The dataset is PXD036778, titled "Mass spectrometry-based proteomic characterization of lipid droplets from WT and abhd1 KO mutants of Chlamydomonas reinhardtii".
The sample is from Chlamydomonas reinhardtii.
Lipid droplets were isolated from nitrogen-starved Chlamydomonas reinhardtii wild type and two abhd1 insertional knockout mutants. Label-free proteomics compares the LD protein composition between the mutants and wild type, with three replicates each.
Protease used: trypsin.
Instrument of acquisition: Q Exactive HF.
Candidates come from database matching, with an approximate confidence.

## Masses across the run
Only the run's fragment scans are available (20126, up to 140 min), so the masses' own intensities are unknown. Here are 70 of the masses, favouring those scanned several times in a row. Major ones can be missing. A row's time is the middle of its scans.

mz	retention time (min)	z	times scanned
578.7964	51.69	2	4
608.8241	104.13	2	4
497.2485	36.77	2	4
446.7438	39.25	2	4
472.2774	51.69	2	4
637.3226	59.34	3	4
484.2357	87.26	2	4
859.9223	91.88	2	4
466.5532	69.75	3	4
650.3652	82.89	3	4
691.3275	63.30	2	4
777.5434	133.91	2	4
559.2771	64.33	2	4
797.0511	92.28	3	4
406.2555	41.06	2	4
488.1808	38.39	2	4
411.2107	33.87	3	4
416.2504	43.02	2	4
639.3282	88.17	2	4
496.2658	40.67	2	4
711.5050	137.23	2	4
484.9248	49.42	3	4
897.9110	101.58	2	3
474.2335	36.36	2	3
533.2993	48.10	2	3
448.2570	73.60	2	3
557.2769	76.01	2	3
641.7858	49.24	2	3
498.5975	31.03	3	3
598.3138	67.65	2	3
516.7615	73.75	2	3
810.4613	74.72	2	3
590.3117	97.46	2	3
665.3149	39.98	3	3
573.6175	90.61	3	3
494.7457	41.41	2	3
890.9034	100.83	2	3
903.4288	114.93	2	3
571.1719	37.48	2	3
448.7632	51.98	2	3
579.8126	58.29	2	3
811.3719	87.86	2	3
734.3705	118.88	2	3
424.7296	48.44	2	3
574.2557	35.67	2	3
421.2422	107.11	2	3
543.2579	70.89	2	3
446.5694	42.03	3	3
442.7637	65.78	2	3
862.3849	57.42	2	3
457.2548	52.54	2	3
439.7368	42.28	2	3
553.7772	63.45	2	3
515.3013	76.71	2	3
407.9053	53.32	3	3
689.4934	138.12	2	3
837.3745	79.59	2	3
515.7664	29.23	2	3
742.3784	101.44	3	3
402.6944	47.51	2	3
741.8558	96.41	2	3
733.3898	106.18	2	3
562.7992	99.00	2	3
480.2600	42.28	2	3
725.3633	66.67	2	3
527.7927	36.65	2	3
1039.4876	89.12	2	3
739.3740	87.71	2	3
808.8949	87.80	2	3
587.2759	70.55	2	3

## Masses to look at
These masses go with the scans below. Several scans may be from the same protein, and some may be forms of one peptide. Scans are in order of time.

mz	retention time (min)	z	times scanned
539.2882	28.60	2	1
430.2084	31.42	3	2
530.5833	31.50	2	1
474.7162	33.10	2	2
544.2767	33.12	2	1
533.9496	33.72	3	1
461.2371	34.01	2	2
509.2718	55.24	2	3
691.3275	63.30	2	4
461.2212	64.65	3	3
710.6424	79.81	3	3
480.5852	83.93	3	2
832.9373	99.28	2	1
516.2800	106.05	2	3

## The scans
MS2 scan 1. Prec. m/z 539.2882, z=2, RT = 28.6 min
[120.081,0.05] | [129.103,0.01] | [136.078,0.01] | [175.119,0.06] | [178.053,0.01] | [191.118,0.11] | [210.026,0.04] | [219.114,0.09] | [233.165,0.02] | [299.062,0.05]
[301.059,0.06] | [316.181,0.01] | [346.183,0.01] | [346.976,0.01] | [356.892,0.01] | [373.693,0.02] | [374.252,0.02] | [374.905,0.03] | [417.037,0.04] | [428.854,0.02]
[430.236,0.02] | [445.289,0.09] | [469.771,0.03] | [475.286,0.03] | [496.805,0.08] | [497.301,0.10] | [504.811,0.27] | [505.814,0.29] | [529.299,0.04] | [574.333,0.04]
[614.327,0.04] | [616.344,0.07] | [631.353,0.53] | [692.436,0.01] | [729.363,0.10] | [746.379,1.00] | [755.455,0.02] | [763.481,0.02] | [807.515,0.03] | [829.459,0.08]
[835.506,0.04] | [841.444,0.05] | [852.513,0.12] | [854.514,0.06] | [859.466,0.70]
Shortlist: {"AFIDGEAAKR": "confident, 99%"}
Assignments: {"175.119": "y1", "374.252": "y3", "445.289": "y4", "574.333": "y5", "631.353": "y6", "316.181": "y6^2+", "746.379": "y7", "373.693": "y7^2+", "859.466": "y8", "430.236": "y8^2+", "219.114": "b2", "614.327": "y6-NH3", "191.118": "a2", "120.081": "Imm-F"}

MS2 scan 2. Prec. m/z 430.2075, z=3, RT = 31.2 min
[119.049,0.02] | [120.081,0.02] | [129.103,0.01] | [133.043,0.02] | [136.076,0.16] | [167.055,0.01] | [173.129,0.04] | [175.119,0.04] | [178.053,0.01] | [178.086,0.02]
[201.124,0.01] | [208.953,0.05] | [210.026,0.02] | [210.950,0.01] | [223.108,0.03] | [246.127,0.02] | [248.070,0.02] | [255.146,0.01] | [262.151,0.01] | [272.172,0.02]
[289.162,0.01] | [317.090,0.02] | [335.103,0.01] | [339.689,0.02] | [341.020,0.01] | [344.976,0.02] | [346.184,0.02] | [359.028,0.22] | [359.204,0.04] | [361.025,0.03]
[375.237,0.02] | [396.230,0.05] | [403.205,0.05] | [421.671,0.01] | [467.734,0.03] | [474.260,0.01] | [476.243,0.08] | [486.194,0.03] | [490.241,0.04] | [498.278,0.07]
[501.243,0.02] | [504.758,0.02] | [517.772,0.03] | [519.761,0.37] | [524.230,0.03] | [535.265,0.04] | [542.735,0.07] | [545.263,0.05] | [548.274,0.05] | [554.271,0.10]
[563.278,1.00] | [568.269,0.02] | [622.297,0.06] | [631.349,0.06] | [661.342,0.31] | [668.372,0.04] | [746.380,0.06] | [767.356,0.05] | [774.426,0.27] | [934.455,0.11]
Shortlist: {"YSSC[Carbamidomethyl]LYRSPR": "confident, 99%"}
Assignments: {"175.119": "y1", "272.172": "y2", "359.204": "y3", "339.689": "y5^2+", "396.230": "y6^2+", "476.243": "y7^2+", "519.761": "y8^2+", "563.278": "y9^2+", "255.146": "y2-NH3", "498.278": "y4-NH3", "661.342": "y5-NH3", "774.426": "y6-NH3", "934.455": "y7-NH3", "467.734": "y7-NH3^2+", "554.271": "y9-H2O^2+", "223.108": "a2", "248.070": "internal-SC[Carbamidomethyl]", "317.090": "internal-SSC[Carbamidomethyl]-H2O", "335.103": "internal-SSC[Carbamidomethyl]", "133.043": "Imm-C(cam)", "136.076": "Imm-Y"}

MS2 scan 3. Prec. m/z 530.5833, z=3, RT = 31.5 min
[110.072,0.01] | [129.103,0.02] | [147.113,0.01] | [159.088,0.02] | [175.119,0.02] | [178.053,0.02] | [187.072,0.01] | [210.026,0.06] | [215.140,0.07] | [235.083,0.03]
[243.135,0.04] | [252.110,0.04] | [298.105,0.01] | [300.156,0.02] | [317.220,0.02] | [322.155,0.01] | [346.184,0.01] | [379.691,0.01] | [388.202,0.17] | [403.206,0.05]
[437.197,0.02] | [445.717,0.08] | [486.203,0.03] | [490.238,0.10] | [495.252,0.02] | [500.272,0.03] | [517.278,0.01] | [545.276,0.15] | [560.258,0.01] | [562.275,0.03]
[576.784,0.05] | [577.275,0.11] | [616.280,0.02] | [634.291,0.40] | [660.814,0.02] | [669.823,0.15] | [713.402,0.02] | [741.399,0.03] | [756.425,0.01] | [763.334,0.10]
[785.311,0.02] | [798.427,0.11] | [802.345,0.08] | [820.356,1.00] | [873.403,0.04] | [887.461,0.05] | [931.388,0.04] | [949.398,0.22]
Shortlist: {"NHWYVN[Deamidated]GRHYSR": "confident, 99%"}
Assignments: {"175.119": "y1", "562.275": "y4", "388.202": "y6^2+", "445.717": "y7^2+", "495.252": "y8^2+", "576.784": "y9^2+", "669.823": "y10^2+", "252.110": "b2", "379.691": "y6-NH3^2+", "873.403": "y7-NH3", "660.814": "y10-H2O^2+", "235.083": "b2-NH3", "110.072": "Imm-H"}

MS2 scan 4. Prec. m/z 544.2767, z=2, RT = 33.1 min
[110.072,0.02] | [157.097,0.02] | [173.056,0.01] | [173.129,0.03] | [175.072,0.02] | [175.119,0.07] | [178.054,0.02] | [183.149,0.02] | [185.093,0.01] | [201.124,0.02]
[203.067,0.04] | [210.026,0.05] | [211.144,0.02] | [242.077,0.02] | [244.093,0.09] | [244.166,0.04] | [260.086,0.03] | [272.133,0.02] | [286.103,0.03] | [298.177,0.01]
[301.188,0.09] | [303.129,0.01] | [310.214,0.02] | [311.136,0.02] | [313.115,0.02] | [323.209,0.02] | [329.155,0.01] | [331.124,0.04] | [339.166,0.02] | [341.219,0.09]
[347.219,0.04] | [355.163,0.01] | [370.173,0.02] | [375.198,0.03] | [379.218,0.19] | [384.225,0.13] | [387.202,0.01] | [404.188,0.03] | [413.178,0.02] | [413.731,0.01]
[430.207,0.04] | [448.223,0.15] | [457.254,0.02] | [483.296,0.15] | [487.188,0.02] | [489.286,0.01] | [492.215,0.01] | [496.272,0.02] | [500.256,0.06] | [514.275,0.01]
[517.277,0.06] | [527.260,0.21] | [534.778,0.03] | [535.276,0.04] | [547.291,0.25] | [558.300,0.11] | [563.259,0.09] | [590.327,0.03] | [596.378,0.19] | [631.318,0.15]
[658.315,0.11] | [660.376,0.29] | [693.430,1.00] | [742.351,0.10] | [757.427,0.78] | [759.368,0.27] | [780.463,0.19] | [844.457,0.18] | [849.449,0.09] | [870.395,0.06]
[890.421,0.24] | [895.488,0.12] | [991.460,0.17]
Shortlist: {"AGDSPLVM[Oxidation]GPK": "confident, 99%"}
Assignments: {"244.166": "y2", "301.188": "y3", "448.223": "y4", "547.291": "y5", "660.376": "y6", "757.427": "y7", "379.218": "y7^2+", "844.457": "y8", "244.093": "b3", "331.124": "b4", "384.225": "y4-CH4SO", "483.296": "y5-CH4SO", "596.378": "y6-CH4SO", "693.430": "y7-CH4SO", "347.219": "y7-CH4SO^2+", "780.463": "y8-CH4SO", "413.731": "y8-H2O^2+", "895.488": "y9-CH4SO", "313.115": "b4-H2O", "303.129": "a4", "535.276": "p-H2O^2+", "242.077": "internal-GDS-H2O", "260.086": "internal-GDS", "298.177": "internal-SPL", "310.214": "internal-PLV"}

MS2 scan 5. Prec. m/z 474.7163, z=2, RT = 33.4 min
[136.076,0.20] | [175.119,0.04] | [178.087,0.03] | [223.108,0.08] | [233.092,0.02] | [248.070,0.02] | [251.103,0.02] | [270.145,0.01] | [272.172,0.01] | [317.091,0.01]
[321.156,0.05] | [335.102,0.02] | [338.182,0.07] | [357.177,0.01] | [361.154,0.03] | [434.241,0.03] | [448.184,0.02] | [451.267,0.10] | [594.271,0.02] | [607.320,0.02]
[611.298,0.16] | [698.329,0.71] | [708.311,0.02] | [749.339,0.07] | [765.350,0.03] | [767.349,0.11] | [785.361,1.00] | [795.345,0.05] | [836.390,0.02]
Shortlist: {"YSSC[Carbamidomethyl]LYR": "confident, 99%"}
Assignments: {"175.119": "y1", "338.182": "y2", "451.267": "y3", "611.298": "y4", "698.329": "y5", "785.361": "y6", "251.103": "b2", "321.156": "y2-NH3", "434.241": "y3-NH3", "594.271": "y4-NH3", "767.349": "y6-H2O", "233.092": "b2-H2O", "223.108": "a2", "248.070": "internal-SC[Carbamidomethyl]", "317.091": "internal-SSC[Carbamidomethyl]-H2O", "335.102": "internal-SSC[Carbamidomethyl]", "361.154": "internal-SC[Carbamidomethyl]L", "448.184": "internal-SSC[Carbamidomethyl]L", "136.076": "Imm-Y"}

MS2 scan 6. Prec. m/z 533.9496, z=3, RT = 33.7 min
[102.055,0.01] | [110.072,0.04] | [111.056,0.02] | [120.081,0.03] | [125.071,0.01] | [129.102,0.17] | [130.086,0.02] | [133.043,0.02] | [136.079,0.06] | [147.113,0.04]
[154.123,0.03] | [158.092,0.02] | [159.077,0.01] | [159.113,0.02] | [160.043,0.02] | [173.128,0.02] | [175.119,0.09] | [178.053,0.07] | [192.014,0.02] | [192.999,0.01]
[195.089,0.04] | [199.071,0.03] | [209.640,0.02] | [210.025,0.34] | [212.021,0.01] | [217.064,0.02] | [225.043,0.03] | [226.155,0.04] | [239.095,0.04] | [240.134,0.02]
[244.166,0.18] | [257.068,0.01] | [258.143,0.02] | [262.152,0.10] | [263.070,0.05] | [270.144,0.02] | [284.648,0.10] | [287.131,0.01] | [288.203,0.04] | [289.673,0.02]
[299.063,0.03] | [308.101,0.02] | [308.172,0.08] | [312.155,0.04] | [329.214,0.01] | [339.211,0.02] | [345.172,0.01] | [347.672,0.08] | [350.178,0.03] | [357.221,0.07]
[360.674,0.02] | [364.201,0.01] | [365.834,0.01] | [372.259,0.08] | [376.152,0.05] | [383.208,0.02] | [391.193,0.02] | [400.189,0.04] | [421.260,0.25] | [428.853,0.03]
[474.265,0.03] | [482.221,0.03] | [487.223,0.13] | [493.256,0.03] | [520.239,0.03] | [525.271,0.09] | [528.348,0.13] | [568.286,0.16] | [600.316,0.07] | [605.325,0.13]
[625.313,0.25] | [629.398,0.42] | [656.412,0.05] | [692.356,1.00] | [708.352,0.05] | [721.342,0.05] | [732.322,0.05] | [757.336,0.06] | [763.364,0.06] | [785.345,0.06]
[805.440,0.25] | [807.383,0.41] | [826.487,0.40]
Shortlist: {"HGLIM[Oxidation]GC[Carbamidomethyl]SVTGVKPK": "confident, 99%"}
Assignments: {"147.113": "y1", "244.166": "y2", "372.259": "y3", "528.348": "y5", "629.398": "y6", "195.089": "b2", "308.172": "b3", "421.260": "b4", "568.286": "b5", "284.648": "b5^2+", "625.313": "b6", "785.345": "b7", "129.102": "y1-H2O", "130.086": "y1-NH3", "226.155": "y2-H2O", "721.342": "b7-CH4SO", "240.134": "internal-VTG-H2O", "258.143": "internal-VTG", "110.072": "Imm-H", "133.043": "Imm-C(cam)"}

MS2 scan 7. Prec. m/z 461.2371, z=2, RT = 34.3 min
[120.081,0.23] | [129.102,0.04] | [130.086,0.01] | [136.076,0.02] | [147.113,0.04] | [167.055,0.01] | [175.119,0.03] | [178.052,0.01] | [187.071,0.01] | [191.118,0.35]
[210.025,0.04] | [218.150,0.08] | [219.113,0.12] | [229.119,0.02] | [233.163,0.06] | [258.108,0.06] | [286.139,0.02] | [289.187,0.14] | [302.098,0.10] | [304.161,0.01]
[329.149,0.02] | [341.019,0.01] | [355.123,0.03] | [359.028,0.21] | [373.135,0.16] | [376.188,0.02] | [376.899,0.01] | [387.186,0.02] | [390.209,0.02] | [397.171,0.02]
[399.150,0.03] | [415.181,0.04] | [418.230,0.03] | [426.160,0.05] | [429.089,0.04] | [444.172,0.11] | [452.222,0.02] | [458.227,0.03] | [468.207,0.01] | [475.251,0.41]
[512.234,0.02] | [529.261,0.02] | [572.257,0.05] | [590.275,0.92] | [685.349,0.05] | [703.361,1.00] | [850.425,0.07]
Relative to scan 1, the neutral mass is about 156.10 Da lighter. Shared peaks include scan 1's b2. Shifted by that mass: scan 1's y3 to 218.150 (y2 here), y4 to 289.187 (y3 here), y5 to 418.230 (y4 here), y6 to 475.251 (y5 here), y7 to 590.275 (y6 here).
Shortlist: {"AFIDGEAAK": "confident, 99%"}
Assignments: {"147.113": "y1", "218.150": "y2", "289.187": "y3", "418.230": "y4", "475.251": "y5", "590.275": "y6", "703.361": "y7", "850.425": "y8", "219.113": "b2", "129.102": "y1-H2O", "130.086": "y1-NH3", "458.227": "y5-NH3", "685.349": "y7-H2O", "191.118": "a2", "187.071": "internal-GE", "229.119": "internal-ID", "258.108": "internal-GEA", "286.139": "internal-IDG", "302.098": "internal-DGE", "373.135": "internal-DGEA", "376.188": "internal-FID", "415.181": "internal-IDGE", "120.081": "Imm-F"}

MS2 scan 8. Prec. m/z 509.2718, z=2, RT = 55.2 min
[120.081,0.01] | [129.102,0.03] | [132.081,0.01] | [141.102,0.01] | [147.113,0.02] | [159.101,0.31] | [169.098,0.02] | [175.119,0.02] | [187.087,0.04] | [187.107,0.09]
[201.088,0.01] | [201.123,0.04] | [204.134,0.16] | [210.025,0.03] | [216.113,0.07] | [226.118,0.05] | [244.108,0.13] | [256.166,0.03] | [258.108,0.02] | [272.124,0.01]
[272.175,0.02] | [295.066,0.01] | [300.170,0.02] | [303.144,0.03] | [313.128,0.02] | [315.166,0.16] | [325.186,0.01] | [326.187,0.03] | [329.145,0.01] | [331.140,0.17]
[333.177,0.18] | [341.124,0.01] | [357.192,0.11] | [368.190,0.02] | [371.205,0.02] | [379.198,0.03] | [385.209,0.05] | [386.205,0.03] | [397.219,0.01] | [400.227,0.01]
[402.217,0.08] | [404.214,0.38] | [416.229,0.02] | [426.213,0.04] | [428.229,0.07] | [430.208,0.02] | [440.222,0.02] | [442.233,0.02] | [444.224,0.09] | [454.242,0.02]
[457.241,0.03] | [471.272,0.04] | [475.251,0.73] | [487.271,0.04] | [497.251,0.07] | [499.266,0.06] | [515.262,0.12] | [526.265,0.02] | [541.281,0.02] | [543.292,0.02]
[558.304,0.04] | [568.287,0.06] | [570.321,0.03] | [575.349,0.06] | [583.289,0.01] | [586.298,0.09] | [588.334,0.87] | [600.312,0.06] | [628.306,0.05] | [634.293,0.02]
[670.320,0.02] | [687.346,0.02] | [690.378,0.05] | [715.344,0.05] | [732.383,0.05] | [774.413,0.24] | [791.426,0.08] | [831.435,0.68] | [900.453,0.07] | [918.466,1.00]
Shortlist: {"VSGWLAAEGK": "confident, 99%"}
Assignments: {"147.113": "y1", "204.134": "y2", "333.177": "y3", "404.214": "y4", "475.251": "y5", "588.334": "y6", "774.413": "y7", "831.435": "y8", "918.466": "y9", "187.107": "b2", "430.208": "b4", "543.292": "b5", "129.102": "y1-H2O", "315.166": "y3-H2O", "386.205": "y4-H2O", "457.241": "y5-H2O", "570.321": "y6-H2O", "379.198": "y7-NH3^2+", "900.453": "y9-H2O", "169.098": "b2-H2O", "226.118": "b3-H2O", "201.088": "internal-AE", "216.113": "internal-GW-CO", "244.108": "internal-GW", "256.166": "internal-LAA", "258.108": "internal-AEG", "272.124": "internal-AAE", "272.175": "internal-WL-CO", "300.170": "internal-WL", "313.128": "internal-SGW-H2O", "329.145": "internal-AAEG", "331.140": "internal-SGW", "357.192": "internal-GWL", "371.205": "internal-WLA", "385.209": "internal-LAAE", "428.229": "internal-GWLA", "444.224": "internal-SGWL"}

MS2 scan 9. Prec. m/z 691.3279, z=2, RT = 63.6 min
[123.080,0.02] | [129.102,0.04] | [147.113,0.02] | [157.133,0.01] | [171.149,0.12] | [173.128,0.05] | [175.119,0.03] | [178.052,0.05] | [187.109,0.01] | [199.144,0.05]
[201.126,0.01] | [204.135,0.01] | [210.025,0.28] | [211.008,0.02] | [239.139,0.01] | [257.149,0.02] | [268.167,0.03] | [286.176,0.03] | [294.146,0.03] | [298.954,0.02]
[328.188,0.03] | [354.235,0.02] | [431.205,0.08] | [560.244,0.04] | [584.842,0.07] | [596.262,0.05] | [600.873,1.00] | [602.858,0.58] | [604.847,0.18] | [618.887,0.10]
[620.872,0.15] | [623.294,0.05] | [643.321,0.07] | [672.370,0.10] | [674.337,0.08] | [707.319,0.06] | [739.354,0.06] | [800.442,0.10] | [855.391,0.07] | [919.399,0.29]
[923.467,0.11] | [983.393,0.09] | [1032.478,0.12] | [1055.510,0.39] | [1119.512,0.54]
Shortlist: {"VVSIEM[Oxidation]FEHM[Oxidation]K": "probable, 90%"}
Assignments: {"147.113": "y1", "294.146": "y2", "431.205": "y3", "560.244": "y4", "707.319": "y5", "983.393": "y7", "199.144": "b2", "286.176": "b3", "129.102": "y1-H2O", "643.321": "y5-CH4SO", "919.399": "y7-CH4SO", "1032.478": "y8-CH4SO", "1119.512": "y9-CH4SO", "268.167": "b3-H2O", "171.149": "a2"}

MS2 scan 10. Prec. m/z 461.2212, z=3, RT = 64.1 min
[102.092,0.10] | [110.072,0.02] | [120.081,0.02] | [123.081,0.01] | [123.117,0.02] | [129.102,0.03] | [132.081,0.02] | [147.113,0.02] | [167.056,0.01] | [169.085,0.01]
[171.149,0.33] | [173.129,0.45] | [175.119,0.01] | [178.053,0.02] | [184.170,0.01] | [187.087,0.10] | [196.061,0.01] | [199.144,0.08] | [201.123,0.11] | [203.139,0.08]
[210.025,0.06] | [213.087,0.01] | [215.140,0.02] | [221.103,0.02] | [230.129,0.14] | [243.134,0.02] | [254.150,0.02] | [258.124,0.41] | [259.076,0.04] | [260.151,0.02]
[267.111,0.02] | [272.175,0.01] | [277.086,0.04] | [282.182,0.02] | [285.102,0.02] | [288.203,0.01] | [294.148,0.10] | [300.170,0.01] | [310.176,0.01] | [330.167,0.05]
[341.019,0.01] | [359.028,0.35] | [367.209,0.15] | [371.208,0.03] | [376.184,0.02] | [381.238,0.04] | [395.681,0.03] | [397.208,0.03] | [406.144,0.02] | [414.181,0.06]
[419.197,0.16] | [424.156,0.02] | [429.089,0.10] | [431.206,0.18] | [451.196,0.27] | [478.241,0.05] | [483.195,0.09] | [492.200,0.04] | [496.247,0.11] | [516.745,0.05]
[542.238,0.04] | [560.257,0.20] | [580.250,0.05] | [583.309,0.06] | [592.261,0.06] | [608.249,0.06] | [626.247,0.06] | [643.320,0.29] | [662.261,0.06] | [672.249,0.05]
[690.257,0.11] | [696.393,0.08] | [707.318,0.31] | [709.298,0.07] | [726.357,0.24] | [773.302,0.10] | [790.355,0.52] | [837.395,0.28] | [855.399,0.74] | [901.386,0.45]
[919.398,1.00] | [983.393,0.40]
Same neutral mass as scan 9, in a different charge state. Recurring here: that scan's b2, y1, y2, y3, y4, y5 and y7.
Shortlist: {"VVSIEM[Oxidation]FEHM[Oxidation]K": "confident, 99%"}
Assignments: {"147.113": "y1", "294.148": "y2", "431.206": "y3", "560.257": "y4", "707.318": "y5", "983.393": "y7", "492.200": "y7^2+", "592.261": "y9^2+", "199.144": "b2", "129.102": "y1-H2O", "367.209": "y3-CH4SO", "414.181": "y3-NH3", "542.238": "y4-H2O", "643.320": "y5-CH4SO", "790.355": "y6-CH4SO", "919.398": "y7-CH4SO", "483.195": "y7-H2O^2+", "171.149": "a2", "330.167": "internal-SIE", "406.144": "internal-EM[Oxidation]F-H2O", "424.156": "internal-EM[Oxidation]F", "110.072": "Imm-H", "120.081": "Imm-F"}

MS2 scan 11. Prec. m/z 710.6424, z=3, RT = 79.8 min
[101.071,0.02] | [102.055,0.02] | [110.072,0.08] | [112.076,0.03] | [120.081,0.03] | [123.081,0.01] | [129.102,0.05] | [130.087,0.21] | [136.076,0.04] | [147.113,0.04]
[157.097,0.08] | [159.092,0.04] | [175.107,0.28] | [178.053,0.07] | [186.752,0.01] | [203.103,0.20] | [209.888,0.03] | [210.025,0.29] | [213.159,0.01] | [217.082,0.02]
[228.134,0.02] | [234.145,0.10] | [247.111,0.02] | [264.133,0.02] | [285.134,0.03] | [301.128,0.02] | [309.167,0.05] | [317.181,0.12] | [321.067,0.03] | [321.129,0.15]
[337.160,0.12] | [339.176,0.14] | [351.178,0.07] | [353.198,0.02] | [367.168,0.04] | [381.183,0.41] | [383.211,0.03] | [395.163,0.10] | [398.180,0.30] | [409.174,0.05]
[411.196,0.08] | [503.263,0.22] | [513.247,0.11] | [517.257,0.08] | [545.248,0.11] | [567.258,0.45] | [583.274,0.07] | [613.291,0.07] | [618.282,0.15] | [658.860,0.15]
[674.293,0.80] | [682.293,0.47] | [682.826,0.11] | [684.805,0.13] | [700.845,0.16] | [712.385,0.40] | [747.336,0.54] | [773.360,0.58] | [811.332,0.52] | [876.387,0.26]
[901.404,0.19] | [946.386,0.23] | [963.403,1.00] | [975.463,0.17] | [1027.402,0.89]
Shortlist: {"TTPYHFEVQSEEDWM[Oxidation]SK": "confident, 99%"}
Assignments: {"147.113": "y1", "234.145": "y2", "381.183": "y3", "567.258": "y4", "682.293": "y5", "811.332": "y6", "1027.402": "y8", "203.103": "b2", "747.336": "b6", "876.387": "b7", "975.463": "b8", "129.102": "y1-H2O", "130.087": "y1-NH3", "317.181": "y3-CH4SO", "503.263": "y4-CH4SO", "963.403": "y8-CH4SO", "175.107": "a2", "217.082": "internal-SE", "228.134": "internal-VQ", "285.134": "internal-HF", "301.128": "internal-YH", "398.180": "internal-PYH", "513.247": "internal-HFEV", "545.248": "internal-PYHF", "674.293": "internal-PYHFE", "773.360": "internal-PYHFEV", "101.071": "Imm-Q", "102.055": "Imm-E", "110.072": "Imm-H", "120.081": "Imm-F", "136.076": "Imm-Y", "159.092": "Imm-W"}

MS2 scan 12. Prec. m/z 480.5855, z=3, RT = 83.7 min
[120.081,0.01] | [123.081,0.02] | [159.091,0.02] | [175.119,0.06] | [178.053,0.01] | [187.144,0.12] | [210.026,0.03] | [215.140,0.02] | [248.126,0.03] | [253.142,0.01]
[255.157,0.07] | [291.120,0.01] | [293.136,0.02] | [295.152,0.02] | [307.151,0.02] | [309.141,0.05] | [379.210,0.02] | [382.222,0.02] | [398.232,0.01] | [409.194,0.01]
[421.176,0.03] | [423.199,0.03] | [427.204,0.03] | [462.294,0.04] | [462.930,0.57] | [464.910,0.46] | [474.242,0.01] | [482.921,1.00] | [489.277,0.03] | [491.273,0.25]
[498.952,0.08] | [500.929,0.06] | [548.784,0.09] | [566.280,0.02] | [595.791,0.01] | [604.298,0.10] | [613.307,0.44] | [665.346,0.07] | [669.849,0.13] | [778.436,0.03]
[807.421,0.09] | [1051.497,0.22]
Shortlist: {"TLEDWLVRHDR": "confident, 99%"}
Assignments: {"175.119": "y1", "427.204": "y3", "398.232": "y6^2+", "491.273": "y7^2+", "548.784": "y8^2+", "613.307": "y9^2+", "669.849": "y10^2+", "215.140": "b2", "409.194": "y3-H2O", "566.280": "y4-NH3", "665.346": "y5-NH3", "778.436": "y6-NH3", "604.298": "y9-H2O^2+", "187.144": "a2", "159.091": "Imm-W"}

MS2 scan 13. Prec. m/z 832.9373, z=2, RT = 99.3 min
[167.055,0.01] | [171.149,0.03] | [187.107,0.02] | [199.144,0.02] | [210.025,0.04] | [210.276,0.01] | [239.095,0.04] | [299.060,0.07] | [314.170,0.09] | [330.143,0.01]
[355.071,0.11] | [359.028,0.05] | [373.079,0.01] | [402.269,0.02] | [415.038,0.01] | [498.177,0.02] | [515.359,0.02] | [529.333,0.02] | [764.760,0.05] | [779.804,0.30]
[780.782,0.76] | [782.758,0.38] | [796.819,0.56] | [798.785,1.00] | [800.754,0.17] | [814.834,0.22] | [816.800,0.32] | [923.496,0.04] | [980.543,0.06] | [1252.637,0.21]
Shortlist: {"VVDVGGGTGFC[Carbamidomethyl]TLGVVK": "probable, 90%"}
Assignments: {"402.269": "y4", "515.359": "y5", "923.496": "y8", "980.543": "y9", "1252.637": "y13", "199.144": "b2", "314.170": "b3", "171.149": "a2"}

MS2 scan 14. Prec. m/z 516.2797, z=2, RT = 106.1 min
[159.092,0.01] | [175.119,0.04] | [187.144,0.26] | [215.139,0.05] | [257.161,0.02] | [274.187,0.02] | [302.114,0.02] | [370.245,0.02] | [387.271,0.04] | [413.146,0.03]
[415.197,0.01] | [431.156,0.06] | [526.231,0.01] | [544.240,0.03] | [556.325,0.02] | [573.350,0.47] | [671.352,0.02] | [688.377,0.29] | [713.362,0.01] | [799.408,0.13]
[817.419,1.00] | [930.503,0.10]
Shortlist: {"TLEDWLVR": "confident, 99%"}
Assignments: {"175.119": "y1", "274.187": "y2", "387.271": "y3", "573.350": "y4", "688.377": "y5", "817.419": "y6", "930.503": "y7", "215.139": "b2", "257.161": "y2-NH3", "370.245": "y3-NH3", "556.325": "y4-NH3", "671.352": "y5-NH3", "799.408": "y6-H2O", "187.144": "a2", "302.114": "internal-DW", "413.146": "internal-EDW-H2O", "415.197": "internal-DWL", "431.156": "internal-EDW", "544.240": "internal-LEDW", "159.092": "Imm-W"}

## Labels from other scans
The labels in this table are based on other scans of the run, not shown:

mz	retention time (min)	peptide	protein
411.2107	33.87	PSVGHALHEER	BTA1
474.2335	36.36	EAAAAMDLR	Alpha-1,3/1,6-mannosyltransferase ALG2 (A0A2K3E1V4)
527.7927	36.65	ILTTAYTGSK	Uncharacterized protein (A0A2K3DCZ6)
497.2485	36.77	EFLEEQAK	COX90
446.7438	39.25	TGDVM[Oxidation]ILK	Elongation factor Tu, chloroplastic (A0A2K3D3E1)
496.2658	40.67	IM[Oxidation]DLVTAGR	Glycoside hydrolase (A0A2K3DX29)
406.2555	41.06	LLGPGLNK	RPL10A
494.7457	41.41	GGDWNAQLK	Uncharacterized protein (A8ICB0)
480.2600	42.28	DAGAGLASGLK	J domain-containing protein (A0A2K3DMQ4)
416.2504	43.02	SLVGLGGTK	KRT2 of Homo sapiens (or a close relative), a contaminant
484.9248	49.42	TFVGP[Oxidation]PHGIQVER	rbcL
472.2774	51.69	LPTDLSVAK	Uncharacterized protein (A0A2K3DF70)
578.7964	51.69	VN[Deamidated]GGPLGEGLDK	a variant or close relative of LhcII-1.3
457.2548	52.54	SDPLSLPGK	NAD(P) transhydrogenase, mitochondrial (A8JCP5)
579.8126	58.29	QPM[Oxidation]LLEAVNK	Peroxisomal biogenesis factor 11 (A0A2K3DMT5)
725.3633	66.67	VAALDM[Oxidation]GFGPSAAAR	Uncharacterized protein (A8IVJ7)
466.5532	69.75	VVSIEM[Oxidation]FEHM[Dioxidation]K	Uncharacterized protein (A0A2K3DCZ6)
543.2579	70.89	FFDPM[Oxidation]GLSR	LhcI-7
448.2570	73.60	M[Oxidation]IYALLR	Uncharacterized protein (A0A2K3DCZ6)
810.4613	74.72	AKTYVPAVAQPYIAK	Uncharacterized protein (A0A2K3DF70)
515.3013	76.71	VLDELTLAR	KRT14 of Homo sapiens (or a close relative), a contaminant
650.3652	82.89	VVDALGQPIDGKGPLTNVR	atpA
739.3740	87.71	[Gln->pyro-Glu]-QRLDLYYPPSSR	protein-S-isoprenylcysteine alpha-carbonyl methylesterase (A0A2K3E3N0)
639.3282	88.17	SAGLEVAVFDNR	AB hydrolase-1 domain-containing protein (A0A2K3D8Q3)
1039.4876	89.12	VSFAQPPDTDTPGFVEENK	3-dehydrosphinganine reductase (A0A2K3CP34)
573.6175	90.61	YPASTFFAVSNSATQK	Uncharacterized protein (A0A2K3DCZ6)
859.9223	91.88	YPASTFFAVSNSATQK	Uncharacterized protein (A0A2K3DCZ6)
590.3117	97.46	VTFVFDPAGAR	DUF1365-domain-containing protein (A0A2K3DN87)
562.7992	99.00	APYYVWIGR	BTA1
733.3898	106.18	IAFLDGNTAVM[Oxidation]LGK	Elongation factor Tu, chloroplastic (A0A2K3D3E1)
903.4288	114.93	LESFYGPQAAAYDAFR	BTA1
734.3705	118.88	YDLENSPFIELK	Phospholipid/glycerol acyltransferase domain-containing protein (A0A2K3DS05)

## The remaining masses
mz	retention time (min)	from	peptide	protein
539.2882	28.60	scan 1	AFIDGEAAKR	Uncharacterized protein (A0A2K3DCZ6)
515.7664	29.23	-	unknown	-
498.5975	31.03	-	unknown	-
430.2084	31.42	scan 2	YSSC[Carbamidomethyl]LYRSPR	Uncharacterized protein (A0A2K3DCZ6)
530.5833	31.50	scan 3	NHWYVN[Deamidated]GRHYSR	Uncharacterized protein (A0A2K3DCZ6)
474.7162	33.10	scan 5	YSSC[Carbamidomethyl]LYR	Uncharacterized protein (A0A2K3DCZ6)
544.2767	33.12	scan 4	AGDSPLVM[Oxidation]GPK	VTE3
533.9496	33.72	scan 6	HGLIM[Oxidation]GC[Carbamidomethyl]SVTGVKPK	VTE3
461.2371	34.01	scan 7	AFIDGEAAK	Uncharacterized protein (A0A2K3DCZ6)
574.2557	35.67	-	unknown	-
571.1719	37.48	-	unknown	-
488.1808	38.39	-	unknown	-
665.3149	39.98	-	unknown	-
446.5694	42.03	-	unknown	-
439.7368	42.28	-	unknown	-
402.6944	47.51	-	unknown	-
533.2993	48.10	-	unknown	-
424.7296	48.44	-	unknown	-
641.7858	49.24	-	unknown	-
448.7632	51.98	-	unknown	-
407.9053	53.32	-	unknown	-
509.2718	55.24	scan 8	VSGWLAAEGK	Uncharacterized protein (A0A2K3DCZ6)
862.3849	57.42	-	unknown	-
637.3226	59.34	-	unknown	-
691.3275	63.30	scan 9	VVSIEM[Oxidation]FEHM[Oxidation]K	Uncharacterized protein (A0A2K3DCZ6)
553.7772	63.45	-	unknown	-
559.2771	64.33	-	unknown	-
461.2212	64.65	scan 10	VVSIEM[Oxidation]FEHM[Oxidation]K	Uncharacterized protein (A0A2K3DCZ6)
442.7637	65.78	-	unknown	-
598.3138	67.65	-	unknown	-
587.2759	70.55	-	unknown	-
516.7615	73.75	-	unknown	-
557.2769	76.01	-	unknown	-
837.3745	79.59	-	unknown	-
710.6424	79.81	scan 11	TTPYHFEVQSEEDWM[Oxidation]SK	Uncharacterized protein (A0A2K3DCZ6)
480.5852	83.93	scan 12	TLEDWLVRHDR	Uncharacterized protein (A0A2K3DCZ6)
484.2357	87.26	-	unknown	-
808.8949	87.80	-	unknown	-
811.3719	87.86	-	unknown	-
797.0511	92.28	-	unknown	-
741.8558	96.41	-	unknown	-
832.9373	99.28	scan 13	VVDVGGGTGFC[Carbamidomethyl]TLGVVK	VTE3
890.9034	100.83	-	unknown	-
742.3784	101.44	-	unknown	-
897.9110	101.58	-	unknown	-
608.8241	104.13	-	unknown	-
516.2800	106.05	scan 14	TLEDWLVR	Uncharacterized protein (A0A2K3DCZ6)
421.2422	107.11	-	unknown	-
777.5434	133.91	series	probably an ethoxylated polymer, in a series with steps of C2H4O	-
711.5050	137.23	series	probably an ethoxylated polymer, in a series with steps of C2H4O	-
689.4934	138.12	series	probably an ethoxylated polymer, in a series with steps of C2H4O	-

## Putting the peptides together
- Scans 1, 2, 3, 5, 7, 8, 9, 10, 11, 12 and 14: 10 peptides of Uncharacterized protein (CHLRE_09g398700v5, A0A2K3DCZ6). These scans cover residues 107-116, 176-185, 212-222, 231-240, 250-266 and 291-313 of its 370 residues.
- Scans 4, 6 and 13: 3 peptides of MPBQ/MSBQ methyltransferase (VTE3, Q6VPQ2). These scans cover residues 113-129 and 264-289 of its 337 residues.